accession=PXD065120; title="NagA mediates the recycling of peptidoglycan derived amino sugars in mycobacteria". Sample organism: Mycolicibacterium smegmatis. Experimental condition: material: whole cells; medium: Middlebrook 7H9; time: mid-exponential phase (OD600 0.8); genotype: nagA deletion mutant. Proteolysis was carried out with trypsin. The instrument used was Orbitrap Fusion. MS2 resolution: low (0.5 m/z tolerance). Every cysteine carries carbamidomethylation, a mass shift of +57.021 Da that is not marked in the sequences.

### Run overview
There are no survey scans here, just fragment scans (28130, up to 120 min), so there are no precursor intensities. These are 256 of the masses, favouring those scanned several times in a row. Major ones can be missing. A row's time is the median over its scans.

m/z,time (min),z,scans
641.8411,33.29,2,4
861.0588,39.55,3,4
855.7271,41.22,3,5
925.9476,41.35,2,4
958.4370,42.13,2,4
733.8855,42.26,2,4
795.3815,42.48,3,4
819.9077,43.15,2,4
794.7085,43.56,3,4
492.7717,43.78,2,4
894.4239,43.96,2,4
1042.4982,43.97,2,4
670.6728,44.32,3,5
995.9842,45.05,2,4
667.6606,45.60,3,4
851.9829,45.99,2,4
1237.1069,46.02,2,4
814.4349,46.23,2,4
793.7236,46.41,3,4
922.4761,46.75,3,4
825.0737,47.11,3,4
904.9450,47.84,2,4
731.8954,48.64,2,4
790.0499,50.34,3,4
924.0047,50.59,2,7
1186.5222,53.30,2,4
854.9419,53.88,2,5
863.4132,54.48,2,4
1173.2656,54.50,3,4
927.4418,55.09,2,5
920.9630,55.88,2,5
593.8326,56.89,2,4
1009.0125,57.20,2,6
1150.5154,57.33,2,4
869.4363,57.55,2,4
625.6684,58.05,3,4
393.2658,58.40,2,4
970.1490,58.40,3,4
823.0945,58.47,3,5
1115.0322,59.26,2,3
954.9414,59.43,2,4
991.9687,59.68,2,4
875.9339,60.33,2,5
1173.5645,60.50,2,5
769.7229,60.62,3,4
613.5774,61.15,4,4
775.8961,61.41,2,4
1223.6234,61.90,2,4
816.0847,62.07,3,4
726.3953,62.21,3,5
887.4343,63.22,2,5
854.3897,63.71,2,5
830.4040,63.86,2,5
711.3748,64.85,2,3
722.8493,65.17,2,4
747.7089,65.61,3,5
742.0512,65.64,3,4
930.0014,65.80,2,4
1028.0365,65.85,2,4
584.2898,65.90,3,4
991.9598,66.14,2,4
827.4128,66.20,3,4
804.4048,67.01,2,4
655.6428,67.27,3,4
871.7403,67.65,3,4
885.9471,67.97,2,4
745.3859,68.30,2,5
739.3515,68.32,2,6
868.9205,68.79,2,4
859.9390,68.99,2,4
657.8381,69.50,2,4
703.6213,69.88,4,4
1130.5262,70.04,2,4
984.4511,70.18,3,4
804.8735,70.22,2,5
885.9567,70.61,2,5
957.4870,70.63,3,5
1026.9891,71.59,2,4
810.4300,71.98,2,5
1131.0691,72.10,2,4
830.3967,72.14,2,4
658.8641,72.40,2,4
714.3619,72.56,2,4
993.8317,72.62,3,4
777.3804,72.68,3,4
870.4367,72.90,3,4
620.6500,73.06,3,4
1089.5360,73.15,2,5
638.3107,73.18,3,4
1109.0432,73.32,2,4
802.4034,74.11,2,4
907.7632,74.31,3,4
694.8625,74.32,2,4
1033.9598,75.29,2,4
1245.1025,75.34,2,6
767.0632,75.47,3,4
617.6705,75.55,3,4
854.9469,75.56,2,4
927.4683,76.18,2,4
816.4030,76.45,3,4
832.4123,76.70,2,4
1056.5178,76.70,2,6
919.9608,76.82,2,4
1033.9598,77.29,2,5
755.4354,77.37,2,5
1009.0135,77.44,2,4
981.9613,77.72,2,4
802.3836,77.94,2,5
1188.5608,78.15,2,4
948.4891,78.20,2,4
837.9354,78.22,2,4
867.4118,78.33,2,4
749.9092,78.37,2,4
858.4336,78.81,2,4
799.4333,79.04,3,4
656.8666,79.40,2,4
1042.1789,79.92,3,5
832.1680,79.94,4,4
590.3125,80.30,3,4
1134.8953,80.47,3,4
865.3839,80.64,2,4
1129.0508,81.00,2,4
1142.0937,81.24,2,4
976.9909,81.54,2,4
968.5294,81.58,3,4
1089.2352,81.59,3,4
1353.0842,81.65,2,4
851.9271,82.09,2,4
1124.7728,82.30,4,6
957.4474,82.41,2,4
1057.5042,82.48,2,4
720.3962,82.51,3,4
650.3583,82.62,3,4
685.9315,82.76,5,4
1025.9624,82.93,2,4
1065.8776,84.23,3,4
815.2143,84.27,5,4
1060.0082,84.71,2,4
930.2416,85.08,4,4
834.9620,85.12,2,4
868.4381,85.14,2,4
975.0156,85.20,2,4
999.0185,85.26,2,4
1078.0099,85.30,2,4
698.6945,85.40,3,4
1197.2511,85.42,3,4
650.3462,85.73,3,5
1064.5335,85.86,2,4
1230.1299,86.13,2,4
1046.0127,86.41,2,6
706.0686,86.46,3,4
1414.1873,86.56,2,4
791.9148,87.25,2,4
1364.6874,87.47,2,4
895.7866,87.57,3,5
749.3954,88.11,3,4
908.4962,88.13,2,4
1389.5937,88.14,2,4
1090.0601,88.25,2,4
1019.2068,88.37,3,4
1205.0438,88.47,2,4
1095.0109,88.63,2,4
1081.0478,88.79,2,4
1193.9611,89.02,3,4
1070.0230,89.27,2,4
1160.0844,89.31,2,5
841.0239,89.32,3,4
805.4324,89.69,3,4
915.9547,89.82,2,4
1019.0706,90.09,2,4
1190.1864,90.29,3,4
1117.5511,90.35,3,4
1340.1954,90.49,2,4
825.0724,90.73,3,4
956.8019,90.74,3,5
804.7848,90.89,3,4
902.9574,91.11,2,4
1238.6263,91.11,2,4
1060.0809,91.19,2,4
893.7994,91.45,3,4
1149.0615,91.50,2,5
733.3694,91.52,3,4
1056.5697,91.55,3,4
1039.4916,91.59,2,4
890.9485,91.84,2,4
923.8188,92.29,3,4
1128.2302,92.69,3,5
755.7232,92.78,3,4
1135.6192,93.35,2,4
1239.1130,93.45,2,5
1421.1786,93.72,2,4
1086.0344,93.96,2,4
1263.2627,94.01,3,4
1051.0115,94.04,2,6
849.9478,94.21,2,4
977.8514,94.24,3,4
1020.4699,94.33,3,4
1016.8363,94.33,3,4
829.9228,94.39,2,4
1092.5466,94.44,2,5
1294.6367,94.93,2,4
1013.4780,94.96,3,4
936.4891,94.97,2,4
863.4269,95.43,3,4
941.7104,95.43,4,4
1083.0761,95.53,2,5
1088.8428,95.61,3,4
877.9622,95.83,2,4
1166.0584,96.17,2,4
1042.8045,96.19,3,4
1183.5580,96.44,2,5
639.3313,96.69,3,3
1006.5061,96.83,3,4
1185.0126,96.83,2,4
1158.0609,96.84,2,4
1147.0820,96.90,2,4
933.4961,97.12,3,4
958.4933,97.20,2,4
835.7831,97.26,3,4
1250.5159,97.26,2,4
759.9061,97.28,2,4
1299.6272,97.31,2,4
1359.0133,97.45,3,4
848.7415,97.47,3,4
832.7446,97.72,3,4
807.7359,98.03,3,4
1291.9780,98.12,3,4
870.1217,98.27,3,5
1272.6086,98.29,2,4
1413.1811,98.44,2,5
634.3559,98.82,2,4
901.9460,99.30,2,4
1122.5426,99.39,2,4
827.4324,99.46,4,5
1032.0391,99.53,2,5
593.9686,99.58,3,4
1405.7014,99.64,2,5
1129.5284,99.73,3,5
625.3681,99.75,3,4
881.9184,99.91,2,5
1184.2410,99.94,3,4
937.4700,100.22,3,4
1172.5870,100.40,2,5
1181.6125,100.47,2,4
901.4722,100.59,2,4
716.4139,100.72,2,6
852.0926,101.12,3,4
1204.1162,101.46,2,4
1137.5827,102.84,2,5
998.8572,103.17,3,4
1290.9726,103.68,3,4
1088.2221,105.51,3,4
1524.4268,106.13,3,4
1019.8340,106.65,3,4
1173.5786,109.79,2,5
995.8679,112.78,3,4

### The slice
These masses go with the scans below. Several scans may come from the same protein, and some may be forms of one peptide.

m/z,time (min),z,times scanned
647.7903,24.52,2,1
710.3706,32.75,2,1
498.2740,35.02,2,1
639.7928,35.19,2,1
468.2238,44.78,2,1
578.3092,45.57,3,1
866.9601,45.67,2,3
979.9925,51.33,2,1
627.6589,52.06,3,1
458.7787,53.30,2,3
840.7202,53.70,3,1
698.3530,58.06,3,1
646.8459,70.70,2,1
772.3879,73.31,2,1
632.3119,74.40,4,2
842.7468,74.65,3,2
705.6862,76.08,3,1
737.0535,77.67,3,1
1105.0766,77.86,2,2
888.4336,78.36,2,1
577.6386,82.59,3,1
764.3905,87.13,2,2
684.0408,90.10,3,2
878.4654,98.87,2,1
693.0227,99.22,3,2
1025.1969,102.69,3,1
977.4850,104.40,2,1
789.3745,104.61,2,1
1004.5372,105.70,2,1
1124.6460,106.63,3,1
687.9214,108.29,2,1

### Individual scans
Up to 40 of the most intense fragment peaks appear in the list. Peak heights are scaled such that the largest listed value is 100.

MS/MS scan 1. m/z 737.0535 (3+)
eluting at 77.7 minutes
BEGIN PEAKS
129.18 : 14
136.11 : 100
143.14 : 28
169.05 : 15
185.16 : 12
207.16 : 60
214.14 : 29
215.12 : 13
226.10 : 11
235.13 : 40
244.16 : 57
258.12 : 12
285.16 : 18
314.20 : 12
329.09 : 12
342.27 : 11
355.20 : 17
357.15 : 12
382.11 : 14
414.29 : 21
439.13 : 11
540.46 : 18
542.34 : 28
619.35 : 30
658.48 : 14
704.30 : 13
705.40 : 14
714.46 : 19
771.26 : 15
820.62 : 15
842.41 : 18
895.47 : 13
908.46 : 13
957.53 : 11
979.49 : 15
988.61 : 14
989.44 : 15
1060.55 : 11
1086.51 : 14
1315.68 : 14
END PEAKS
Peak labels:
| m/z | ion |
|---|---|
| 414.29 | y4+ |
| 542.34 | y5+ +K |
| 842.41 | y9+ |
| 957.53 | y10+ +D |
| 1086.51 | y11+ +E |
| 439.13 | y13+++ +DL |
| 771.26 | y15++ +IL |
| 820.62 | y16++ +V |
| 143.14 | b2+ +AA |
| 214.14 | b3+ +A |
| 285.16 | b4+ +A |
| 895.47 | b10+ |
| 705.40 | y14-H2O++ |
| 1060.55 | y22-H2O++ |
| 714.46 | y7+ or y14++ |
Call: AAAAADVVILDLEDGAGDKPAAR
Estimated probability: 99%
From: Citrate lyase (Beta subunit) (MSMEI_4596, I7G5V7)

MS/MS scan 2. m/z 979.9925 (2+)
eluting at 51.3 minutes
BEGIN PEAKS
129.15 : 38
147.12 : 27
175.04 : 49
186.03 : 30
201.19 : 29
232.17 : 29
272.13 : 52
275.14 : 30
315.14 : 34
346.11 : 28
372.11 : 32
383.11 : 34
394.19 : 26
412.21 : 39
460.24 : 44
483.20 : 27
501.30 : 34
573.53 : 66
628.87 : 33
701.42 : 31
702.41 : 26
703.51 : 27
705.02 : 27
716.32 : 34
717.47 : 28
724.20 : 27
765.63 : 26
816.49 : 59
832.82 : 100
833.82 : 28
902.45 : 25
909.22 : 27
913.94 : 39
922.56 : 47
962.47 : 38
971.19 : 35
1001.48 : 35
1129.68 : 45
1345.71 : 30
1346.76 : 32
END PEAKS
Peak labels:
| m/z | ion |
|---|---|
| 147.12 | y1+ +K |
| 275.14 | y3+ +AG |
| 346.11 | y4+ +A |
| 460.24 | y5+ +N |
| 573.53 | y6+ +L |
| 816.49 | y9+ +GSV |
| 1001.48 | y11+ +GQ |
| 1129.68 | y13+ +GA |
| 1345.71 | y15+ +SE |
| 765.63 | y17++ +AL |
| 201.19 | b2+ +EA |
| 272.13 | b3+ +A |
| 501.30 | b6+ +ASA |
| 701.42 | b8+ +LS |
| 129.15 | y1-H2O+ |
| 412.21 | b5-H2O+ |
| 483.20 | b6-H2O+ |
| 971.19 | prec-H2O++ |
| 1346.76 | y15+ M+1 |
Call: EAAASALSEGAGQGSVLNAAGK
Estimated probability: 99%
From: D-erythrulose kinase (derK, A0QXE4)

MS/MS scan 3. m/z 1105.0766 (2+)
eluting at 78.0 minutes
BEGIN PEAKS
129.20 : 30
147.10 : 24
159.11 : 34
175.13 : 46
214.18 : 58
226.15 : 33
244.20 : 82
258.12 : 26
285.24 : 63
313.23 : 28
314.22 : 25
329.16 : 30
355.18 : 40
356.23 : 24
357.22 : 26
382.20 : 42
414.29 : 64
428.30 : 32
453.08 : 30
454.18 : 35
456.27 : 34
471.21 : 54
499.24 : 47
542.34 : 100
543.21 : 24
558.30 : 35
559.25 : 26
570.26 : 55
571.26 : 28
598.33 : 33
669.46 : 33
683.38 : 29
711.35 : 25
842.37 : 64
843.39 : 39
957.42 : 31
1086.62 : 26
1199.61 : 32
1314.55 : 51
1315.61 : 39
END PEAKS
The same neutral mass as scan 1, at another charge and at about the same time. Shared peaks include that scan's b3+, b4+, y4+, y5+, y9+, y10+ and y11+.
Peak labels:
| m/z | ion |
|---|---|
| 175.13 | y1+ +R |
| 414.29 | y4+ +PAA |
| 542.34 | y5+ +K |
| 842.37 | y9+ |
| 957.42 | y10+ +D |
| 1086.62 | y11+ +E |
| 1199.61 | y12+ +L |
| 1314.55 | y13+ +D |
| 214.18 | b3+ +AAA |
| 285.24 | b4+ +A |
| 356.23 | b5+ +A |
| 471.21 | b6+ +D |
| 570.26 | b7+ +V |
| 669.46 | b8+ +V |
| 543.21 | y5+ M+1 |
| 843.39 | y9+ M+1 |
| 1315.61 | y13+ M+1 |
Call: AAAAADVVILDLEDGAGDKPAAR
Estimated probability: 99%
From: Citrate lyase (Beta subunit) (MSMEI_4596, I7G5V7)

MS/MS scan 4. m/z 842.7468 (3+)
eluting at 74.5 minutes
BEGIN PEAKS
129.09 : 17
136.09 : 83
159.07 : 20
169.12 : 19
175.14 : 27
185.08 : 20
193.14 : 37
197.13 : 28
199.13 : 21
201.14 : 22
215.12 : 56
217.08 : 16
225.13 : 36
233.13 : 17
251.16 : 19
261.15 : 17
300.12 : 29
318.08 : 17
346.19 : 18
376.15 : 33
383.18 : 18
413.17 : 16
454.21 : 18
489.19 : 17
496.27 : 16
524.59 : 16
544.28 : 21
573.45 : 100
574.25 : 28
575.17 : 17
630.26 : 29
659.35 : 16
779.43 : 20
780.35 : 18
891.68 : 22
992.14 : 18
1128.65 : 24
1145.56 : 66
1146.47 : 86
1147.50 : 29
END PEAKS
Peak labels:
| m/z | ion |
|---|---|
| 175.14 | y1+ +R |
| 383.18 | y3+ +HA |
| 454.21 | y4+ +A |
| 779.43 | y7+ +SHT |
| 1145.56 | y11+ |
| 573.45 | y11++ |
| 630.26 | y12++ +L |
| 300.12 | b3+ +ELG |
| 225.13 | b2-H2O+ |
| 215.12 | a2+ |
| 496.27 | y9++ or y14+++ |
| 136.09 | imm Y |
Call: ELGYSETIFIDLPGPDSHTAHAR
Estimated probability: 99%
From: Thymidylate synthase (MSMEG_2744, A0QVY9)

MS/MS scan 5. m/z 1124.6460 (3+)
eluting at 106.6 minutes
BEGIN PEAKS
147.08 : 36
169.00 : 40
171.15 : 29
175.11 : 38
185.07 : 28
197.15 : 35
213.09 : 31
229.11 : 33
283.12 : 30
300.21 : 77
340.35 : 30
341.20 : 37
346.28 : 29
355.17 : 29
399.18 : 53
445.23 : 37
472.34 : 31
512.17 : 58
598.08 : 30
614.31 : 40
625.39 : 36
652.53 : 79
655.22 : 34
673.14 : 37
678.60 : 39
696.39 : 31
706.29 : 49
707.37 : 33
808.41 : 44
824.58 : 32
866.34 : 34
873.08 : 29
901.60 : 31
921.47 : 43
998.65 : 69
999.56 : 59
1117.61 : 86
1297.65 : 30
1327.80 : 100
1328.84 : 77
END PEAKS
Peak labels:
| m/z | ion |
|---|---|
| 175.11 | y1+ +R |
| 652.53 | y6+ |
| 921.47 | y9+ +IGV |
| 1117.61 | y11+ +PV |
| 1327.80 | y13+ +PL |
| 171.15 | b2+ +GI |
| 300.21 | b3+ +E |
| 399.18 | b4+ +V |
| 512.17 | b5+ +I |
| 625.39 | b6+ +I |
| 696.39 | b7+ +A |
| 824.58 | b9+ +GA |
| 341.20 | y3-H2O+ |
| 808.41 | y8+ or b18++ |
| 1328.84 | y13+ M+1 |
Call: GIEVIIAGAGGAAHLPGMVASATPLPVIGVPVPLAR
Estimated probability: 90%
From: N5-carboxyaminoimidazole ribonucleotide mutase (purE, I7G6I4)

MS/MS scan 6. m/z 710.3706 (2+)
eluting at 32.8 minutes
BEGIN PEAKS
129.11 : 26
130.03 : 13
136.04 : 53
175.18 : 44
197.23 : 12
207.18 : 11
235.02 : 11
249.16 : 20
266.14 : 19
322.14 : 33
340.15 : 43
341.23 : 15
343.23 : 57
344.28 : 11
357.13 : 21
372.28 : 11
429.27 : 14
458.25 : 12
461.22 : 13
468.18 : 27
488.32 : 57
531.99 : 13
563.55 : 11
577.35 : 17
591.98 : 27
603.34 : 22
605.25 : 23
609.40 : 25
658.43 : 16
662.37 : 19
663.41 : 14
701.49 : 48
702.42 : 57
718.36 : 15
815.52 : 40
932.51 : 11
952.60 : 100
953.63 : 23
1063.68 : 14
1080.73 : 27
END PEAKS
Peak labels:
| m/z | ion |
|---|---|
| 175.18 | y1+ +R |
| 488.32 | y4+ +VLT |
| 603.34 | y5+ +D |
| 702.42 | y6+ +V |
| 815.52 | y7+ +I |
| 952.60 | y8+ +H |
| 1080.73 | y9+ +Q |
| 609.40 | y10++ +H |
| 340.15 | b3+ +SDH |
| 468.18 | b4+ +Q |
| 605.25 | b5+ +H |
| 718.36 | b6+ +I |
| 932.51 | b8+ +VD |
| 372.28 | y3-NH3+ |
| 1063.68 | y9-NH3+ |
| 531.99 | y9-H2O++ |
| 322.14 | b3-H2O+ |
| 577.35 | a5+ |
| 701.49 | prec-H2O++ |
| 953.63 | y8+ M+1 |
Call: SDHQHIVDVLTR
Estimated probability: 99%
From: SnoaL-like domain-containing protein (MSMEI_6412, I7FV73)

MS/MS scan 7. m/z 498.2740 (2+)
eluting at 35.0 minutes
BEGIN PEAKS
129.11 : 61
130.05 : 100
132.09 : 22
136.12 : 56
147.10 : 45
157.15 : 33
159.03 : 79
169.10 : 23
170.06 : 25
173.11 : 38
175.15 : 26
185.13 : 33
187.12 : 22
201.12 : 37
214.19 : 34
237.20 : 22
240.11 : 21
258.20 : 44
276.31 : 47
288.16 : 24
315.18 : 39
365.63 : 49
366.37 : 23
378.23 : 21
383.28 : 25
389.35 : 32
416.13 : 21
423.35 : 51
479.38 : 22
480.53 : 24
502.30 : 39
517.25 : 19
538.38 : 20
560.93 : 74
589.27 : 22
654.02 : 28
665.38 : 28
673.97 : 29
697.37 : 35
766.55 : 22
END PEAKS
Peak labels:
| m/z | ion |
|---|---|
| 147.10 | y1+ +K |
| 276.31 | y2+ +E |
| 389.35 | y3+ +L |
| 502.30 | y4+ +L |
| 665.38 | y5+ +Y |
| 766.55 | y6+ +T |
| 129.11 | y1-H2O+ |
| 589.27 | b5-H2O+ |
| 136.12 | imm Y |
Call: QTTYLLEK
Estimated probability: 99%
From: Endoribonuclease L-PSP family protein (MSMEG_6875, A0R7D9)

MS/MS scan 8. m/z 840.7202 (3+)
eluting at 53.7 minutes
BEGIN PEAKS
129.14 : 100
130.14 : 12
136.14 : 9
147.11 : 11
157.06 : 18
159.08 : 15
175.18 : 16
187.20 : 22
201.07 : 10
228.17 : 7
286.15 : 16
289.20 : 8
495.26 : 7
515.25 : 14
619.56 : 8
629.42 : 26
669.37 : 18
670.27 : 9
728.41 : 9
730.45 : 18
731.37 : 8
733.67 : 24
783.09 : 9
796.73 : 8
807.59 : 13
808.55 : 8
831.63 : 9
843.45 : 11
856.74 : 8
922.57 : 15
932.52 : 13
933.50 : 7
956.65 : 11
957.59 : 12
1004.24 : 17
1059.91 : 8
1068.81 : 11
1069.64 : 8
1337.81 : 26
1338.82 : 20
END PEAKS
Peak labels:
| m/z | ion |
|---|---|
| 175.18 | y1+ +R |
| 289.20 | y2+ +N |
| 515.25 | y4+ +PE |
| 629.42 | y5+ +N |
| 728.41 | y6+ +V |
| 932.52 | y8+ +GF |
| 807.59 | y14++ |
| 856.74 | y15++ +V |
| 922.57 | y16++ +M |
| 1004.24 | y17++ +Y |
| 1068.81 | y18++ +E |
| 157.06 | b2+ +GV |
| 286.15 | b3+ +E |
| 619.56 | y11-H2O++ |
| 129.14 | a2+ |
| 136.14 | imm Y |
| 933.50 | y8+ M+1 |
Call: GVEVEYMVKDDEGHGFVNPENR
Estimated probability: 99%
From: Peptidase (MSMEG_5523, A0R3M2)

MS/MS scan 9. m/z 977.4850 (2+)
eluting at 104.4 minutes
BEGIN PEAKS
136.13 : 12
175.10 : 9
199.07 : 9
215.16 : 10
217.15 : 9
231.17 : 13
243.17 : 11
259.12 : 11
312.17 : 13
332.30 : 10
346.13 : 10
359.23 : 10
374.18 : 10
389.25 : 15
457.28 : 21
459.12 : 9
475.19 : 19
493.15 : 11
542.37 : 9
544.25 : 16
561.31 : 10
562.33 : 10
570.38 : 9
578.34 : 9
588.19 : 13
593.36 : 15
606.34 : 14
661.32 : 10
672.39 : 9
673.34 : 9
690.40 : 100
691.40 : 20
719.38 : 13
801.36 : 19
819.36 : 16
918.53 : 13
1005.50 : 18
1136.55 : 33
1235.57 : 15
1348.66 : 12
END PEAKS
Peak labels:
| m/z | ion |
|---|---|
| 332.30 | y3+ +GQK |
| 389.25 | y4+ +G |
| 593.36 | y6+ +GF |
| 690.40 | y7+ +P |
| 819.36 | y8+ +E |
| 918.53 | y9+ +V |
| 1005.50 | y10+ +S |
| 1136.55 | y11+ +M |
| 1235.57 | y12+ +V |
| 1348.66 | y13+ +L |
| 493.15 | b4+ |
| 606.34 | b5+ +L |
| 719.38 | b6+ +L |
| 672.39 | y7-H2O+ |
| 801.36 | y8-H2O+ |
| 259.12 | b2-H2O+ |
| 374.18 | b3-H2O+ |
| 475.19 | b4-H2O+ |
| 588.19 | b5-H2O+ |
| 578.34 | a5+ |
Call: EFDTLLVMSVEPGFGGQK
Estimated probability: 99%
From: Ribulose-phosphate 3-epimerase (rpe, A0QWU4)

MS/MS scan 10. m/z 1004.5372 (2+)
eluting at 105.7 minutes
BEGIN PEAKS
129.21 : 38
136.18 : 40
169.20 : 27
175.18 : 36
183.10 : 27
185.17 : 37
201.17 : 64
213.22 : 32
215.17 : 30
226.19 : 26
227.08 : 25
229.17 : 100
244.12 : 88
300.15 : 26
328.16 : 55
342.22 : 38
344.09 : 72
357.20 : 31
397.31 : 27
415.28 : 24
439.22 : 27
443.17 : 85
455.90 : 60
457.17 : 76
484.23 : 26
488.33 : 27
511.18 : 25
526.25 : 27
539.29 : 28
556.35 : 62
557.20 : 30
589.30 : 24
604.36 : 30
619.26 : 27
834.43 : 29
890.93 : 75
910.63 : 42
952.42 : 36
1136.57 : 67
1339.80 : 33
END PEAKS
Peak labels:
| m/z | ion |
|---|---|
| 244.12 | y2+ +PK |
| 357.20 | y3+ +L |
| 488.33 | y4+ +M |
| 952.42 | y8+ |
| 1339.80 | y12+ |
| 834.43 | y15++ +DVL |
| 890.93 | y16++ +L |
| 229.17 | b2+ +LD |
| 342.22 | b3+ +L |
| 457.17 | b4+ +D |
| 556.35 | b5+ +V |
| 129.21 | y1-H2O+ |
| 226.19 | y2-H2O+ |
| 439.22 | b4-H2O+ |
| 539.29 | b5-NH3+ |
| 201.17 | a2+ |
| 136.18 | imm Y |
| 557.20 | b5+ M+1 |
Call: LDLDVLSQTAYTTVMLPK
Estimated probability: 99%
From: Citrate lyase (Beta subunit) (MSMEI_4596, I7G5V7)

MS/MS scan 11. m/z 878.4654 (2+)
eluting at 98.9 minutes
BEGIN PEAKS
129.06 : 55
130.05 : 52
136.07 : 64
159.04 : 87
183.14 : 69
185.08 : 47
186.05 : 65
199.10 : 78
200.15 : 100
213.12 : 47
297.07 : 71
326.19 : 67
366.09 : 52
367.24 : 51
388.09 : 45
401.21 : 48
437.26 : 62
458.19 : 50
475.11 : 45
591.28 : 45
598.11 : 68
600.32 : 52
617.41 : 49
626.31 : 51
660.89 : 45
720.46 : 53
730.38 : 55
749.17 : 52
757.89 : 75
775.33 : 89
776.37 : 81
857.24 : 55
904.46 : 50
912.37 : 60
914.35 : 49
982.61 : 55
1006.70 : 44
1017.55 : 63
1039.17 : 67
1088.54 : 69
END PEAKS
Peak labels:
| m/z | ion |
|---|---|
| 591.28 | y6+ |
| 775.33 | y8+ +AL |
| 904.46 | y9+ +E |
| 1017.55 | y10+ +L |
| 1088.54 | y11+ +A |
| 757.89 | y15++ |
| 129.06 | b2+ +AG |
Call: AGIPLDTALEALNASSGR
Estimated probability: 90%
From: 6-phosphogluconate dehydrogenase NAD-binding (3-hydroxyisobutyrate dehydrogenase) (MSMEI_4024, I7G4F3)

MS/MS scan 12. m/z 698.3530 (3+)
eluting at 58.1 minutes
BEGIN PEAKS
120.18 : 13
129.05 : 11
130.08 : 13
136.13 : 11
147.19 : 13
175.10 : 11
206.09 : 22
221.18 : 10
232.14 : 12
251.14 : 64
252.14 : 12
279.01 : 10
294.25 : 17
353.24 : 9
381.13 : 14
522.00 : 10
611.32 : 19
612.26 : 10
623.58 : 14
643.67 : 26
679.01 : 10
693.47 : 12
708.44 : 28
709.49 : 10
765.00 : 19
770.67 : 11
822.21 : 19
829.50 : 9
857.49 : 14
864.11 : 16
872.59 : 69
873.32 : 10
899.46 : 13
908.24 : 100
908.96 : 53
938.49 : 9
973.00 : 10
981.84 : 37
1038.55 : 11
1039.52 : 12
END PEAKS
Peak labels:
| m/z | ion |
|---|---|
| 175.10 | y1+ +R |
| 623.58 | y12++ |
| 708.44 | y14++ +GI |
| 765.00 | y15++ +L |
| 822.21 | y16++ +N |
| 872.59 | y17++ +T |
| 908.24 | y18++ +A |
| 981.84 | y19++ +F |
| 279.01 | b2+ +MF |
| 251.14 | a2+ |
| 120.18 | imm F |
Call: MFATNLGIREDEATGAAAVR
Estimated probability: 90%
From: Thymidylate synthase (MSMEG_2744, A0QVY9)

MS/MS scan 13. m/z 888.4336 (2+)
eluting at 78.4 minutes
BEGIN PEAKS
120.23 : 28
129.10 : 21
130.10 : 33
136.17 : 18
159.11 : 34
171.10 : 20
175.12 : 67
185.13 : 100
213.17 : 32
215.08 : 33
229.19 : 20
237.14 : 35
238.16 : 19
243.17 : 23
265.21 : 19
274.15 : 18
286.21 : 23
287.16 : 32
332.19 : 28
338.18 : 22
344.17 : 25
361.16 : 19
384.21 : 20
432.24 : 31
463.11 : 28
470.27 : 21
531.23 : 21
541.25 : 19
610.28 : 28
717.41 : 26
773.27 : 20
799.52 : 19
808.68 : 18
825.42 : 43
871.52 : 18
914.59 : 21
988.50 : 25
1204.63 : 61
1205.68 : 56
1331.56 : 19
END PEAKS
Peak labels: no ion series assigned
Call: unidentified

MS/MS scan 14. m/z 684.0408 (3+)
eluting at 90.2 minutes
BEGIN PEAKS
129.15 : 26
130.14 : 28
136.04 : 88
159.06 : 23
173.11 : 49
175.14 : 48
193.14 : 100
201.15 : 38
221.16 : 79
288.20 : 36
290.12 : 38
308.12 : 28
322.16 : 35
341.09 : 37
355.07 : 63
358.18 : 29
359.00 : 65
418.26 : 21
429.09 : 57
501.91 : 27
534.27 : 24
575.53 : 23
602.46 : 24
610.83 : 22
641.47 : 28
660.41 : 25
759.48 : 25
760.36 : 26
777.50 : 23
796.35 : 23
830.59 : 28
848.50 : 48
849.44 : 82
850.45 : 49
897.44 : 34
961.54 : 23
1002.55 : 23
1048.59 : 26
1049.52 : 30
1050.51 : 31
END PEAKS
Peak labels:
| m/z | ion |
|---|---|
| 175.14 | y1+ +R |
| 418.26 | y4+ +GVS |
| 660.41 | y6+ +LE |
| 759.48 | y7+ +V |
| 830.59 | y8+ +A |
| 1048.59 | y10+ +FA |
| 961.54 | y18++ |
| 641.47 | y18+++ |
| 341.09 | b3+ +QVI |
| 777.50 | b7+ |
| 1002.55 | b9+ +PQ |
| 501.91 | b9++ |
| 575.53 | b10++ +F |
| 610.83 | b11++ +A |
| 760.36 | b7-NH3+ |
Call: QVIHALDPQFAAVLEGVSR
Estimated probability: 99%
From: Peptidase (MSMEG_5523, A0R3M2)

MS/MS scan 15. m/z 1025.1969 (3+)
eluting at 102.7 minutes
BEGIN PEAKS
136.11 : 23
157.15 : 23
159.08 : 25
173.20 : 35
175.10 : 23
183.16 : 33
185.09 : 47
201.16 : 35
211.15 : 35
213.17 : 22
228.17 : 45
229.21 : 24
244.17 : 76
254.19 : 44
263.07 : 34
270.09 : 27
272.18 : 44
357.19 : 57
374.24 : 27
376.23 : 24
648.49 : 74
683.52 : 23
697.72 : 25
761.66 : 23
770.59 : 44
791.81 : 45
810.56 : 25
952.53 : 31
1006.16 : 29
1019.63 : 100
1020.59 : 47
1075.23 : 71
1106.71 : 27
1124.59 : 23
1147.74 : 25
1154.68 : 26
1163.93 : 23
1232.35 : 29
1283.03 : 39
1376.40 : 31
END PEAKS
Against scan 10, the neutral mass is about 1065.51 Da heavier. Shared peaks include that scan's y2+, y3+ and y8+.
Peak labels:
| m/z | ion |
|---|---|
| 244.17 | y2+ +PK |
| 357.19 | y3+ +L |
| 952.53 | y8+ |
| 1124.59 | y10+ +TA |
| 228.17 | b2+ +IN |
| 810.56 | b8+ |
| 761.66 | b14++ |
| 1106.71 | y10-H2O+ |
| 211.15 | b2-NH3+ |
| 1019.63 | prec-H2O+++ |
| 136.11 | imm Y |
Call: INPGDSPEQKLDLDVLSQTAYTTVMLPK
Estimated probability: 90%
From: Citrate lyase (Beta subunit) (MSMEI_4596, I7G5V7)

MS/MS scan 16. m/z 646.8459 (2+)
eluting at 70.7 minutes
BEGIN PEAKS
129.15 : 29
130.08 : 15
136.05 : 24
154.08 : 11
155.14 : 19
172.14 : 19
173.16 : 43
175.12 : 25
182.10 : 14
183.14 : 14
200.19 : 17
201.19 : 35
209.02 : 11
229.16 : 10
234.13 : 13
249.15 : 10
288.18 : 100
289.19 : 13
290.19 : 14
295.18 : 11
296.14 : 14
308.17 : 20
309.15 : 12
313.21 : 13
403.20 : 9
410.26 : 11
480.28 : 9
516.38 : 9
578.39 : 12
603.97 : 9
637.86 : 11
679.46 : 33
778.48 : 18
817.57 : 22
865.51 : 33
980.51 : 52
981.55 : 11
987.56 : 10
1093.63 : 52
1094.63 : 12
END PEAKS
Peak labels:
| m/z | ion |
|---|---|
| 175.12 | y1+ +R |
| 288.18 | y2+ +I |
| 403.20 | y3+ +D |
| 516.38 | y4+ +I |
| 679.46 | y5+ +Y |
| 778.48 | y6+ +V |
| 865.51 | y7+ +S |
| 980.51 | y8+ +D |
| 1093.63 | y9+ +L |
| 200.19 | b2+ +QA |
| 313.21 | b3+ +L |
| 182.10 | b2-H2O+ |
| 183.14 | b2-NH3+ |
| 295.18 | b3-H2O+ |
| 296.14 | b3-NH3+ |
| 410.26 | b4-H2O+ |
| 987.56 | b9-H2O+ |
| 172.14 | a2+ |
| 637.86 | prec-H2O++ |
| 136.05 | imm Y |
| 981.55 | y8+ M+1 |
| 1094.63 | y9+ M+1 |
Call: QALDSVYIDIR
Estimated probability: 99%
From: Citrate lyase (Beta subunit) (MSMEI_4596, I7G5V7)

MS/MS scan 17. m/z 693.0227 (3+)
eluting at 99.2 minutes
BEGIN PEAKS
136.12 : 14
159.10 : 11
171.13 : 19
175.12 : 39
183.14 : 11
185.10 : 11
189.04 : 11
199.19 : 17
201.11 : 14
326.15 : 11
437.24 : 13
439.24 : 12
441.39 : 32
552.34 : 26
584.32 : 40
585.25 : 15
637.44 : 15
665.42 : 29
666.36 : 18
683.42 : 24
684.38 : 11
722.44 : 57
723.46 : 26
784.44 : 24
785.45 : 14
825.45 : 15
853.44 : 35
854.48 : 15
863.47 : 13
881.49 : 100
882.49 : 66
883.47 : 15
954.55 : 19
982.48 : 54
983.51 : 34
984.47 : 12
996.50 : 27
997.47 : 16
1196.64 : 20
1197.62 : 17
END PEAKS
Peak labels:
| m/z | ion |
|---|---|
| 175.12 | y1+ +R |
| 437.24 | y3+ +FD |
| 584.32 | y4+ +F |
| 683.42 | y5+ +V |
| 784.44 | y6+ +T |
| 881.49 | y7+ +P |
| 441.39 | y7++ |
| 996.50 | y8+ +D |
| 185.10 | b3++ +RPN |
| 439.24 | b4+ +A |
| 552.34 | b5+ +L |
| 665.42 | b6+ +I |
| 722.44 | b7+ +G |
| 853.44 | b8+ +M |
| 982.48 | b9+ +E |
| 1196.64 | b11+ +VD |
| 863.47 | y7-H2O+ |
| 637.44 | a6+ |
| 825.45 | a8+ |
| 585.25 | y4+ M+1 |
| 684.38 | y5+ M+1 |
| 723.46 | b7+ M+1 |
| 785.45 | y6+ M+1 |
| 854.48 | b8+ M+1 |
| 882.49 | y7+ M+1 |
| 983.51 | b9+ M+1 |
| 997.47 | y8+ M+1 |
| 1197.62 | b11+ M+1 |
Call: RPNALIGMEVDPTVFFDR
Estimated probability: 99%
From: Inosine-uridine nucleoside hydrolase, IunH (iunH, I7FYH7)

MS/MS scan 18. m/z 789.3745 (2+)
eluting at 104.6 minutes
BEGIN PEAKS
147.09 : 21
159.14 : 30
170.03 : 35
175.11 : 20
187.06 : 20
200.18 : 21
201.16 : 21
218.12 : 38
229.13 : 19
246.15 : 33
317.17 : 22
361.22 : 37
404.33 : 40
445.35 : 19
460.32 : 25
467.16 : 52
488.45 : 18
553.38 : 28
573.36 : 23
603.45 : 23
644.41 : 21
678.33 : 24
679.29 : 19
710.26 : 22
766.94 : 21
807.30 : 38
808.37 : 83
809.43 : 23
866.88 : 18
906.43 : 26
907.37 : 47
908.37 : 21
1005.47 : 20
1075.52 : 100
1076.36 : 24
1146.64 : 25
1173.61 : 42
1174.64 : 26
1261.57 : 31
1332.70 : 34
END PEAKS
Peak labels:
| m/z | ion |
|---|---|
| 175.11 | y1+ +R |
| 361.22 | y2+ +W |
| 603.45 | y4+ +EL |
| 1075.52 | y8+ |
| 1146.64 | y9+ +A |
| 1261.57 | y10+ +D |
| 1332.70 | y11+ +A |
| 246.15 | b2+ +NM |
| 317.17 | b3+ +A |
| 229.13 | b2-NH3+ |
| 218.12 | a2+ |
| 159.14 | imm W |
| 1076.36 | y8+ M+1 |
Call: NMADAPLFDELWR
Estimated probability: 99%
From: Endoribonuclease L-PSP family protein (MSMEG_6875, A0R7D9)

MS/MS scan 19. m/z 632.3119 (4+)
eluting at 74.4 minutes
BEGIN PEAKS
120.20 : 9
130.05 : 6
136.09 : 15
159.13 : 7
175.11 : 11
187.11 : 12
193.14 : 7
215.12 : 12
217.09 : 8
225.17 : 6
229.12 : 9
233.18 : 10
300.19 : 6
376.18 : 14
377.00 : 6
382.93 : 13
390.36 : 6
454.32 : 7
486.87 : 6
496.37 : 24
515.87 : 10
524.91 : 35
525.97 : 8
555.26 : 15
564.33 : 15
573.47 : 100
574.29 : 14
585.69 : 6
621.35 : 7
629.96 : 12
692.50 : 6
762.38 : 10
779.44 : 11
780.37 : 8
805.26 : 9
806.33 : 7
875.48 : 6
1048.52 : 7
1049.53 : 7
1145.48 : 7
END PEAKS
Same neutral mass as scan 4, at another charge and at about the same time. The peaks in common include scan 4's b3+, y1+, y4+, y7+, y11+, y11++ and y12++.
Peak labels:
| m/z | ion |
|---|---|
| 175.11 | y1+ +R |
| 454.32 | y4+ +AHA |
| 555.26 | y5+ +T |
| 692.50 | y6+ +H |
| 779.44 | y7+ +S |
| 390.36 | y7++ |
| 1048.52 | y10+ +GPD |
| 524.91 | y10++ |
| 1145.48 | y11+ +P |
| 573.47 | y11++ |
| 629.96 | y12++ +L |
| 300.19 | b3+ +ELG |
| 229.12 | y2-NH3+ |
| 564.33 | y11-H2O++ |
| 225.17 | b2-H2O+ |
| 875.48 | b8-H2O+ |
| 215.12 | a2+ |
| 496.37 | y9++ or y14+++ |
| 120.20 | imm F |
| 136.09 | imm Y |
Call: ELGYSETIFIDLPGPDSHTAHAR
Estimated probability: 99%
From: Thymidylate synthase (MSMEG_2744, A0QVY9)

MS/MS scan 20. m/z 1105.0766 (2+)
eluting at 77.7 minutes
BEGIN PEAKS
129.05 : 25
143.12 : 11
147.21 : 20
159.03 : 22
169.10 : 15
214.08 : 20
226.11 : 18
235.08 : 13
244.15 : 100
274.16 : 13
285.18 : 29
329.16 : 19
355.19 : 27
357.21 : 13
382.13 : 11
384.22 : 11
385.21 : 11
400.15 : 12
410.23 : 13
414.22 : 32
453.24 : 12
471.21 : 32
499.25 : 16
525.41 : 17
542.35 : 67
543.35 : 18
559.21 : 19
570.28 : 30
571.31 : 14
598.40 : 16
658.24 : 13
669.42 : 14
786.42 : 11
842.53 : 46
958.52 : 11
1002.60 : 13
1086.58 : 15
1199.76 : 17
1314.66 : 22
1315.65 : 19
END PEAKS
Same precursor as scan 3 and at about the same time. Recurring here: scan 3's b7+, b8+, y4+, y5+, y9+, y11+, y12+ and y13+.
Peak labels:
| m/z | ion |
|---|---|
| 414.22 | y4+ |
| 542.35 | y5+ +K |
| 842.53 | y9+ |
| 1086.58 | y11+ +ED |
| 1199.76 | y12+ +L |
| 1314.66 | y13+ +D |
| 143.12 | b2+ +AA |
| 214.08 | b3+ +A |
| 285.18 | b4+ +A |
| 471.21 | b6+ +AD |
| 570.28 | b7+ +V |
| 669.42 | b8+ +V |
| 525.41 | y5-NH3+ |
| 453.24 | b6-H2O+ |
| 543.35 | y5+ M+1 |
| 571.31 | b7+ M+1 |
| 1315.65 | y13+ M+1 |
Call: AAAAADVVILDLEDGAGDKPAAR
Estimated probability: 98%
From: Citrate lyase (Beta subunit) (MSMEI_4596, I7G5V7)

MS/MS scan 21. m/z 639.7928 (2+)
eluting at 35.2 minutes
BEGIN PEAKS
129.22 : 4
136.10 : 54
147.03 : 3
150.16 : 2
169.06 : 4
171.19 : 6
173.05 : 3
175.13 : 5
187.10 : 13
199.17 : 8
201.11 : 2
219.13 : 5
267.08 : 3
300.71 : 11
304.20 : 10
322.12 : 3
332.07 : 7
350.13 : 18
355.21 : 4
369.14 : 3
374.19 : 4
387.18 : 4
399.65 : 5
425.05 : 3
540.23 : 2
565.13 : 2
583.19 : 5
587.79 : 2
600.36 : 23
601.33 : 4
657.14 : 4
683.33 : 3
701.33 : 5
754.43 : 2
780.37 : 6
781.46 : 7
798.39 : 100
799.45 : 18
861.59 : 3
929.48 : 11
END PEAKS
Peak labels:
| m/z | ion |
|---|---|
| 175.13 | y1+ +R |
| 374.19 | y3+ +QA |
| 600.36 | y5+ +PE |
| 300.71 | y5++ |
| 701.33 | y6+ +T |
| 798.39 | y7+ +P |
| 929.48 | y8+ +M |
| 187.10 | b2+ +EG |
| 350.13 | b3+ +Y |
| 583.19 | y5-NH3+ |
| 683.33 | y6-H2O+ |
| 780.37 | y7-H2O+ |
| 781.46 | y7-NH3+ |
| 169.06 | b2-H2O+ |
| 332.07 | b3-H2O+ |
| 322.12 | a3+ |
| 136.10 | imm Y |
| 601.33 | y5+ M+1 |
| 799.45 | y7+ M+1 |
Call: EGYMPTPEQAR
Estimated probability: 99%
From: Citrate lyase (Beta subunit) (MSMEI_4596, I7G5V7)

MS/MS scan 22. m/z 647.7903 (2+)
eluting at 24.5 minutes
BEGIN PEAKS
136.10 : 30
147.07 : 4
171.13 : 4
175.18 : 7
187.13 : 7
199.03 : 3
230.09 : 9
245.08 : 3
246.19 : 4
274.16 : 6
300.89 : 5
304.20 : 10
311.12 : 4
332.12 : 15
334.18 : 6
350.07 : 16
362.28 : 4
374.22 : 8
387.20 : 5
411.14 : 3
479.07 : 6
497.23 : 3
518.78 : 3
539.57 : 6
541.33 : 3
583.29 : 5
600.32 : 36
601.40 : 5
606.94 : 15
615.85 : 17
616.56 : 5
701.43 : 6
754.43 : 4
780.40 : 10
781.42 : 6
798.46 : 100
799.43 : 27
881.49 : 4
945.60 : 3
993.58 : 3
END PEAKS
Against scan 21, this peptide measures about 15.99 Da heavier. Shared peaks include scan 21's b2+, b3+, y1+, y3+, y5+, y5++, y6+ and y7+. Moved by the same mass: that scan's y8+ to 945.60.
Peak labels:
| m/z | ion |
|---|---|
| 175.18 | y1+ +R |
| 246.19 | y2+ +A |
| 374.22 | y3+ +Q |
| 600.32 | y5+ +PE |
| 300.89 | y5++ |
| 701.43 | y6+ +T |
| 798.46 | y7+ +P |
| 945.60 | y8+ +M[+15.9949] |
| 187.13 | b2+ +EG |
| 350.07 | b3+ +Y |
| 497.23 | b4+ +M[+15.9949] |
| 780.40 | y7-H2O+ |
| 332.12 | b3-H2O+ |
| 136.10 | imm Y |
| 601.40 | y5+ M+1 |
| 799.43 | y7+ M+1 |
Call: EGYM[+15.9949]PTPEQAR
Estimated probability: 99%
From: Citrate lyase (Beta subunit) (MSMEI_4596, I7G5V7)

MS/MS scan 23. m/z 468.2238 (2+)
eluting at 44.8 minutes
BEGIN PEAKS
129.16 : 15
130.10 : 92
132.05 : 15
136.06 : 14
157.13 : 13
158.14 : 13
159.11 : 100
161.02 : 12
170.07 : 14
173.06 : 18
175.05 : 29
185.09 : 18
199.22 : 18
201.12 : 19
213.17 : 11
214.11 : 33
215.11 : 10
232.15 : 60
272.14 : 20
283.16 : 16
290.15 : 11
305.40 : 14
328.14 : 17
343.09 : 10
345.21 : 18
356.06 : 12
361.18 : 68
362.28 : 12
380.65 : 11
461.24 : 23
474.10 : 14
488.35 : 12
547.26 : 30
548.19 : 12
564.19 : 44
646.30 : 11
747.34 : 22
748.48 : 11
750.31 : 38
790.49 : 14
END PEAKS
Peak labels:
| m/z | ion |
|---|---|
| 175.05 | y1+ +R |
| 361.18 | y2+ +W |
| 547.26 | y4+ +AD |
| 646.30 | y5+ +V |
| 747.34 | y6+ +T |
| 290.15 | b3+ +GMT |
| 157.13 | y1-H2O+ |
| 343.09 | y2-H2O+ |
| 272.14 | b3-H2O+ |
| 161.02 | a2+ |
| 159.11 | imm W |
| 362.28 | y2+ M+1 |
| 548.19 | y4+ M+1 |
| 748.48 | y6+ M+1 |
Call: GMTVADWR
Estimated probability: 98%
From: Inosine-uridine nucleoside hydrolase, IunH (iunH, I7FYH7)

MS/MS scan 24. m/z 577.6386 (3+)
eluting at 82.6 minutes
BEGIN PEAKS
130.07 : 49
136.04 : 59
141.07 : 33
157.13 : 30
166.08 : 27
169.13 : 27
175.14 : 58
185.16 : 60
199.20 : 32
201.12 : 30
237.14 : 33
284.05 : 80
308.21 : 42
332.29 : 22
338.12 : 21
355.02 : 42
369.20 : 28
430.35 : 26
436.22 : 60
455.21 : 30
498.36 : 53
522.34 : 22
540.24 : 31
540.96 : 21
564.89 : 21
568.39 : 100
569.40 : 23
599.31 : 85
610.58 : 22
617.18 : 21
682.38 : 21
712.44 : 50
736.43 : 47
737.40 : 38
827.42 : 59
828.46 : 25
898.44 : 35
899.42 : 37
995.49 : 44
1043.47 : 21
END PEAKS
Peak labels:
| m/z | ion |
|---|---|
| 175.14 | y1+ +R |
| 436.22 | y4+ +GFG |
| 599.31 | y5+ +Y |
| 712.44 | y6+ +I |
| 827.42 | y7+ +D |
| 898.44 | y8+ +A |
| 995.49 | y9+ +P |
| 498.36 | y9++ |
| 237.14 | b2+ +VH |
| 308.21 | b3+ +A |
| 455.21 | b4+ +F |
| 568.39 | b5+ +L |
| 736.43 | b7+ +PA |
| 369.20 | b7++ |
| 157.13 | y1-H2O+ |
| 136.04 | imm Y |
| 569.40 | b5+ M+1 |
| 828.46 | y7+ M+1 |
Call: VHAFLPAPADIYGFGR
Estimated probability: 99%
From: Endoribonuclease L-PSP family protein (MSMEG_6875, A0R7D9)

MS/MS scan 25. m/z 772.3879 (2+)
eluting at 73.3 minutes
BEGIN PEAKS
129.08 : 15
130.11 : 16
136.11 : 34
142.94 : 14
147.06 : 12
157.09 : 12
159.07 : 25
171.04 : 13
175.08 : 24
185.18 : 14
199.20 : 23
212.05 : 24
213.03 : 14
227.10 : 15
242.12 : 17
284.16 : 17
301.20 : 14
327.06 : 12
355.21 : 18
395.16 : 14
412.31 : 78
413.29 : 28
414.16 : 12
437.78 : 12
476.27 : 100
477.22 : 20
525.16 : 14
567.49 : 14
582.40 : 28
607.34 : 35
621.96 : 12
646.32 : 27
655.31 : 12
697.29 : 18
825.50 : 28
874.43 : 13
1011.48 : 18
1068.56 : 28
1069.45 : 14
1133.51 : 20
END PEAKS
Peak labels:
| m/z | ion |
|---|---|
| 175.08 | y1+ +R |
| 476.27 | y4+ +PGM[+15.9949] |
| 646.32 | y6+ +GI |
| 171.04 | b2+ +GL |
| 284.16 | b3+ +I |
| 412.31 | b4+ +Q |
| 655.31 | b6+ +GW |
| 1068.56 | b10+ |
| 157.09 | y1-H2O+ |
| 621.96 | y11-H2O++ |
| 395.16 | b4-NH3+ |
| 159.07 | imm W |
| 413.29 | b4+ M+1 |
| 477.22 | y4+ M+1 |
| 1069.45 | b10+ M+1 |
Call: GLIQGWQDGIPGM[+15.9949]R
Estimated probability: 99%
From: Peptidyl-prolyl cis-trans isomerase (MSMEI_5515, I7FKY7)

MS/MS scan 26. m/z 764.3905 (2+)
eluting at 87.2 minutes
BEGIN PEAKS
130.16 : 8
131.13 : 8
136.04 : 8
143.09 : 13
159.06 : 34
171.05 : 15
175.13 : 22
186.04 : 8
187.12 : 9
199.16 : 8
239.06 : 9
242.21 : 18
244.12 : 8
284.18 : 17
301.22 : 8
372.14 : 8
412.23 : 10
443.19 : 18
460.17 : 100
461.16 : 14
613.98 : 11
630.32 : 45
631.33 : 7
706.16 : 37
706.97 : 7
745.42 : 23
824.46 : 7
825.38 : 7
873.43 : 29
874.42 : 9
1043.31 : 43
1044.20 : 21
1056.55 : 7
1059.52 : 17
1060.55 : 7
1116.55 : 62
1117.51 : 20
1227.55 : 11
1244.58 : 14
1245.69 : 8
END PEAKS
Compared with scan 25, this peptide measures about 15.99 Da lighter. The peaks in common include that scan's b2+, b3+, b4+ and y1+. Moved by the same mass: scan 25's y4+ to 460.17, y6+ to 630.32.
Peak labels:
| m/z | ion |
|---|---|
| 175.13 | y1+ +R |
| 460.17 | y4+ +PGM |
| 630.32 | y6+ +GI |
| 745.42 | y7+ +D |
| 873.43 | y8+ +Q |
| 1059.52 | y9+ +W |
| 1116.55 | y10+ +G |
| 1244.58 | y11+ +Q |
| 171.05 | b2+ +GL |
| 284.18 | b3+ +I |
| 412.23 | b4+ +Q |
| 443.19 | y4-NH3+ |
| 1227.55 | y11-NH3+ |
| 613.98 | y11-H2O++ |
| 143.09 | a2+ |
| 159.06 | imm W |
| 461.16 | y4+ M+1 |
| 631.33 | y6+ M+1 |
| 874.42 | y8+ M+1 |
| 1060.55 | y9+ M+1 |
| 1117.51 | y10+ M+1 |
| 1245.69 | y11+ M+1 |
Call: GLIQGWQDGIPGMR
Estimated probability: 99%
From: Peptidyl-prolyl cis-trans isomerase (MSMEI_5515, I7FKY7)

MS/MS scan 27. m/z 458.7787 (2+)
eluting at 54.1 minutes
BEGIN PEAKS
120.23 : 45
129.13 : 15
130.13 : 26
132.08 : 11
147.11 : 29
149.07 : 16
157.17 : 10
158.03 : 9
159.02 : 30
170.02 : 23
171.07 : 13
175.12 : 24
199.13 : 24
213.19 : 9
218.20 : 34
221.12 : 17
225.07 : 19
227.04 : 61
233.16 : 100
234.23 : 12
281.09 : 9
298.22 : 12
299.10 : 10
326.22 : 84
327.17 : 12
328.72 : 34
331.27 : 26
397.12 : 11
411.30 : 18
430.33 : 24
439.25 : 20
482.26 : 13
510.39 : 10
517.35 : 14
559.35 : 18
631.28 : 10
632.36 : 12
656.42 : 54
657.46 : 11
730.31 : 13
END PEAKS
Peak labels:
| m/z | ion |
|---|---|
| 147.11 | y1+ +K |
| 218.20 | y2+ +A |
| 331.27 | y3+ +L |
| 430.33 | y4+ +V |
| 559.35 | y5+ +E |
| 656.42 | y6+ +P |
| 328.72 | y6++ |
| 129.13 | y1-H2O+ |
| 130.13 | y1-NH3+ |
| 233.16 | a2+ |
| 657.46 | y6+ M+1 |
Call: FIPEVLAK
Estimated probability: 99%
From: Ribulose-phosphate 3-epimerase (rpe, A0QWU4)

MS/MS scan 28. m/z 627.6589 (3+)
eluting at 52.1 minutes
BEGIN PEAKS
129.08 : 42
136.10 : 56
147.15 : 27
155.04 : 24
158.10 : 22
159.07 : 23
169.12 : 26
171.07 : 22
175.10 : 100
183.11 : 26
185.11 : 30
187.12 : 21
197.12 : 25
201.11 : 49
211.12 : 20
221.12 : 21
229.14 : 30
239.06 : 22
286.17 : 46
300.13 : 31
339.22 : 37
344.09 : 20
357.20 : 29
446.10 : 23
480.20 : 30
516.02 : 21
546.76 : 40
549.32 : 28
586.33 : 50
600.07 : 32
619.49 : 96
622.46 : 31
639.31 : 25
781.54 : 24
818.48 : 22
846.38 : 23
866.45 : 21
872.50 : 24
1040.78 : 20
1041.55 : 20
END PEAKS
Peak labels:
| m/z | ion |
|---|---|
| 175.10 | y1+ +R |
| 639.31 | y5+ |
| 781.54 | y7+ +AA |
| 239.06 | b2+ +TH |
| 586.33 | b12++ |
| 158.10 | y1-NH3+ |
| 221.12 | b2-H2O+ |
| 211.12 | a2+ |
Call: THVAFVGVGTMAAPMVHR
Estimated probability: 90%
From: 6-phosphogluconate dehydrogenase NAD-binding (3-hydroxyisobutyrate dehydrogenase) (MSMEI_4024, I7G4F3)

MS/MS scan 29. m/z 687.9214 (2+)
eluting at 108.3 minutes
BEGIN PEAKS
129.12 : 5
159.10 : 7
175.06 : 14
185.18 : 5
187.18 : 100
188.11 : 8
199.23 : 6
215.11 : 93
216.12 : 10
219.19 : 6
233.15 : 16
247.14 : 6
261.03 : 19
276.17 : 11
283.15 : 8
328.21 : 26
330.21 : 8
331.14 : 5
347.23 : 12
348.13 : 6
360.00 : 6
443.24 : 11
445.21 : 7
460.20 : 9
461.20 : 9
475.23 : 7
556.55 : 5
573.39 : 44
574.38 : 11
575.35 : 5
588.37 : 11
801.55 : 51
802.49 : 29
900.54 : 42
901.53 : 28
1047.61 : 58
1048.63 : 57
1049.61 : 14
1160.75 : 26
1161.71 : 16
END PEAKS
Peak labels:
| m/z | ion |
|---|---|
| 175.06 | y1+ +R |
| 276.17 | y2+ +T |
| 347.23 | y3+ +A |
| 460.20 | y4+ +L |
| 573.39 | y5+ +L |
| 801.55 | y7+ +ID |
| 900.54 | y8+ +V |
| 1047.61 | y9+ +F |
| 1160.75 | y10+ +I |
| 215.11 | b2+ +TL |
| 328.21 | b3+ +I |
| 475.23 | b4+ +F |
| 574.38 | b5+ +V |
| 802.49 | b7+ +ID |
| 330.21 | y3-NH3+ |
| 443.24 | y4-NH3+ |
| 187.18 | a2+ |
| 575.35 | b5+ M+1 |
| 901.53 | y8+ M+1 |
| 1161.71 | y10+ M+1 |
Call: TLIFVIDLLATR
Estimated probability: 99%
From: Peptidyl-prolyl cis-trans isomerase (MSMEI_5515, I7FKY7)

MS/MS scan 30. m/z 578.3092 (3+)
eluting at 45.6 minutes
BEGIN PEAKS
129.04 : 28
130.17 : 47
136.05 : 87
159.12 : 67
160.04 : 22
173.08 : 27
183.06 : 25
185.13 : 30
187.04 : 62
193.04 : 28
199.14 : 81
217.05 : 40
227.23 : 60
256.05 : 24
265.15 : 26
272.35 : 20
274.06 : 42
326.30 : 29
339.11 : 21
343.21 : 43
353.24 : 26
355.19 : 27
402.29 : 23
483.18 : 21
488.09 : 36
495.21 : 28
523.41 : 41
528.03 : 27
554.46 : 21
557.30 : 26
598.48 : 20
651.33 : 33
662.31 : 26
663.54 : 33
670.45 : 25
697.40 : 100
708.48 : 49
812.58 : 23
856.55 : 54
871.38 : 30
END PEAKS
Peak labels:
| m/z | ion |
|---|---|
| 185.13 | y3++ +GHR |
| 483.18 | y5+ +GG |
| 554.46 | y6+ +A |
| 651.33 | y7+ +P |
| 326.30 | y7++ |
| 708.48 | y8+ +G |
| 871.38 | y9+ +Y |
| 697.40 | y14++ |
| 227.23 | b2+ +LI |
| 663.54 | b6+ |
| 199.14 | a2+ |
| 136.05 | imm Y |
Call: LIIPPEQAYGPAGGGHR
Estimated probability: 99%
From: Peptidyl-prolyl cis-trans isomerase (MSMEI_5515, I7FKY7)

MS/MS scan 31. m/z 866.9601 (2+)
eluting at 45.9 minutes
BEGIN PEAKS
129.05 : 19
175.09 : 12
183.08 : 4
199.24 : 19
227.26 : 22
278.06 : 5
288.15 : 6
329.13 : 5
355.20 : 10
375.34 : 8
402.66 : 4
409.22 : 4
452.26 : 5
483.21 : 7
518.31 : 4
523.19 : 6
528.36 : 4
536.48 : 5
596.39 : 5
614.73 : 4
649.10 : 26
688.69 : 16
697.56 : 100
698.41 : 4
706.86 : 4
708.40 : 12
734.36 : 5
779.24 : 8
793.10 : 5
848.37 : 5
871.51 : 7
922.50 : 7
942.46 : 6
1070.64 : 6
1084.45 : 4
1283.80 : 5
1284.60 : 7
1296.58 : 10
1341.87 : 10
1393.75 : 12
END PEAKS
The same neutral mass as scan 30, at another charge and at about the same time. The peaks in common include scan 30's b2+, y5+, y8+, y9+ and y14++.
Peak labels:
| m/z | ion |
|---|---|
| 175.09 | y1+ +R |
| 483.21 | y5+ |
| 708.40 | y8+ +GPA |
| 871.51 | y9+ +Y |
| 942.46 | y10+ +A |
| 1070.64 | y11+ +Q |
| 1296.58 | y13+ +PE |
| 649.10 | y13++ |
| 1393.75 | y14+ +P |
| 697.56 | y14++ |
| 227.26 | b2+ +LI |
| 688.69 | y14-H2O++ |
| 199.24 | a2+ |
Call: LIIPPEQAYGPAGGGHR
Estimated probability: 99%
From: Peptidyl-prolyl cis-trans isomerase (MSMEI_5515, I7FKY7)

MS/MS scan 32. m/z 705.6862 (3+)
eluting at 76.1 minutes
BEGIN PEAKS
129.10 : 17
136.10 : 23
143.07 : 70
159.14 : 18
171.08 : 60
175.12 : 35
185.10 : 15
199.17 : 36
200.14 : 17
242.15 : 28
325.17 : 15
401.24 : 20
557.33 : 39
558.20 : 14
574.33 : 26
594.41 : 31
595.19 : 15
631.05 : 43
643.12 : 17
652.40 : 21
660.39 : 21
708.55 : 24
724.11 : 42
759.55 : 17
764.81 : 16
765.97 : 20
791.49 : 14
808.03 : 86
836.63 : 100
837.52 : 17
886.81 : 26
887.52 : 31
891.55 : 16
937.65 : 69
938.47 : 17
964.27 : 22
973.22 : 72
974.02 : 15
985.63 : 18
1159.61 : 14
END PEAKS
Peak labels:
| m/z | ion |
|---|---|
| 175.12 | y1+ +R |
| 401.24 | y3+ +PE |
| 557.33 | y4+ +R |
| 574.33 | y9++ |
| 631.05 | y10++ +L |
| 724.11 | y11++ +W |
| 759.55 | y12++ +A |
| 808.03 | y13++ +P |
| 836.63 | y14++ +G |
| 886.81 | y15++ +T |
| 937.65 | y16++ +T |
| 973.22 | y17++ +A |
| 171.08 | b2+ +GL |
| 242.15 | b3+ +A |
| 325.17 | b4-H2O+ |
| 143.07 | a2+ |
| 159.14 | imm W |
| 558.20 | y4+ M+1 |
Call: GLATTGPAWLFCPADRPER
Estimated probability: 99%
From: Citrate lyase (Beta subunit) (MSMEI_4596, I7G5V7)

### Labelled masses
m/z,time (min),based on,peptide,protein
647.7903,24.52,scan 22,EGYM[+15.9949]PTPEQAR,Citrate lyase (Beta subunit) (I7G5V7)
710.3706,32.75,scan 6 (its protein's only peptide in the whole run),SDHQHIVDVLTR,SnoaL-like domain-containing protein (I7FV73) (rests on one peptide)
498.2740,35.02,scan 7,QTTYLLEK,Endoribonuclease L-PSP family protein (A0R7D9)
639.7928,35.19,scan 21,EGYMPTPEQAR,Citrate lyase (Beta subunit) (I7G5V7)
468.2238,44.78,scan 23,GMTVADWR,iunH
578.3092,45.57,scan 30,LIIPPEQAYGPAGGGHR,Peptidyl-prolyl cis-trans isomerase (I7FKY7)
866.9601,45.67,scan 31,LIIPPEQAYGPAGGGHR,Peptidyl-prolyl cis-trans isomerase (I7FKY7)
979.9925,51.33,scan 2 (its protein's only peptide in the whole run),EAAASALSEGAGQGSVLNAAGK,derK (rests on one peptide)
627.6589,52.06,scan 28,THVAFVGVGTMAAPMVHR,6-phosphogluconate dehydrogenase NAD-binding (3-hydroxyisobutyrate dehydrogenase) (I7G4F3)
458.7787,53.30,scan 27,FIPEVLAK,rpe
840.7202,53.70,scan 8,GVEVEYMVKDDEGHGFVNPENR,Peptidase (A0R3M2)
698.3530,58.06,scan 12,MFATNLGIREDEATGAAAVR,Thymidylate synthase (A0QVY9)
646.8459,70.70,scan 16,QALDSVYIDIR,Citrate lyase (Beta subunit) (I7G5V7)
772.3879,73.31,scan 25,GLIQGWQDGIPGM[+15.9949]R,Peptidyl-prolyl cis-trans isomerase (I7FKY7)
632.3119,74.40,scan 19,ELGYSETIFIDLPGPDSHTAHAR,Thymidylate synthase (A0QVY9)
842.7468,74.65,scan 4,ELGYSETIFIDLPGPDSHTAHAR,Thymidylate synthase (A0QVY9)
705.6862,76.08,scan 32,GLATTGPAWLFCPADRPER,Citrate lyase (Beta subunit) (I7G5V7)
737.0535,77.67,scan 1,AAAAADVVILDLEDGAGDKPAAR,Citrate lyase (Beta subunit) (I7G5V7)
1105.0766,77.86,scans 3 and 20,AAAAADVVILDLEDGAGDKPAAR,Citrate lyase (Beta subunit) (I7G5V7)
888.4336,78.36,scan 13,unknown,-
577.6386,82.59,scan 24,VHAFLPAPADIYGFGR,Endoribonuclease L-PSP family protein (A0R7D9)
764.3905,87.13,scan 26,GLIQGWQDGIPGMR,Peptidyl-prolyl cis-trans isomerase (I7FKY7)
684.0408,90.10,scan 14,QVIHALDPQFAAVLEGVSR,Peptidase (A0R3M2)
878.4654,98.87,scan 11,AGIPLDTALEALNASSGR,6-phosphogluconate dehydrogenase NAD-binding (3-hydroxyisobutyrate dehydrogenase) (I7G4F3)
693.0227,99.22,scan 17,RPNALIGMEVDPTVFFDR,iunH
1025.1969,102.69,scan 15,INPGDSPEQKLDLDVLSQTAYTTVMLPK,Citrate lyase (Beta subunit) (I7G5V7)
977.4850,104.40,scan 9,EFDTLLVMSVEPGFGGQK,rpe
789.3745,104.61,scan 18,NMADAPLFDELWR,Endoribonuclease L-PSP family protein (A0R7D9)
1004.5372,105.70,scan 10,LDLDVLSQTAYTTVMLPK,Citrate lyase (Beta subunit) (I7G5V7)
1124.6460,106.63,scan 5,GIEVIIAGAGGAAHLPGMVASATPLPVIGVPVPLAR,purE
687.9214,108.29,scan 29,TLIFVIDLLATR,Peptidyl-prolyl cis-trans isomerase (I7FKY7)

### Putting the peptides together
- Scans 1, 3, 10, 15, 16, 20, 21, 22 and 32: 6 peptides of Citrate lyase (Beta subunit) (MSMEI_4596, I7G5V7). These scans cover residues 2-20, 24-46, 63-90, 174-184 and 217-227 of its 269 residues.
- Scans 4, 12 and 19: 2 peptides of Thymidylate synthase (MSMEG_2744, A0QVY9). These scans cover residues 41-63 and 165-184 of its 229 residues.
- Scans 7, 18 and 24: 3 peptides of Endoribonuclease L-PSP family protein (MSMEG_6875, A0R7D9). These scans cover residues 60-67, 233-245 and 328-343 of its 376 residues.
- Scans 8 and 14: 2 peptides of Peptidase (MSMEG_5523, A0R3M2). These scans cover residues 282-300 and 581-602 of its 617 residues.
- Scans 9 and 27: 2 peptides of Ribulose-phosphate 3-epimerase (rpe, A0QWU4). These scans cover residues 129-154 of its 225 residues.
- Scans 11 and 28: 2 peptides of 6-phosphogluconate dehydrogenase NAD-binding (3-hydroxyisobutyrate dehydrogenase) (MSMEI_4024, I7G4F3). These scans cover residues 2-19 and 196-213 of its 299 residues.
- Scans 17 and 23: 2 peptides of Inosine-uridine nucleoside hydrolase, IunH (iunH, I7FYH7). These scans cover residues 307-314 and 320-337 of its 353 residues.
- Scans 25, 26, 29, 30 and 31: 3 peptides of Peptidyl-prolyl cis-trans isomerase (MSMEI_5515, I7FKY7). These scans cover residues 68-81, 88-104 and 109-120 of its 120 residues.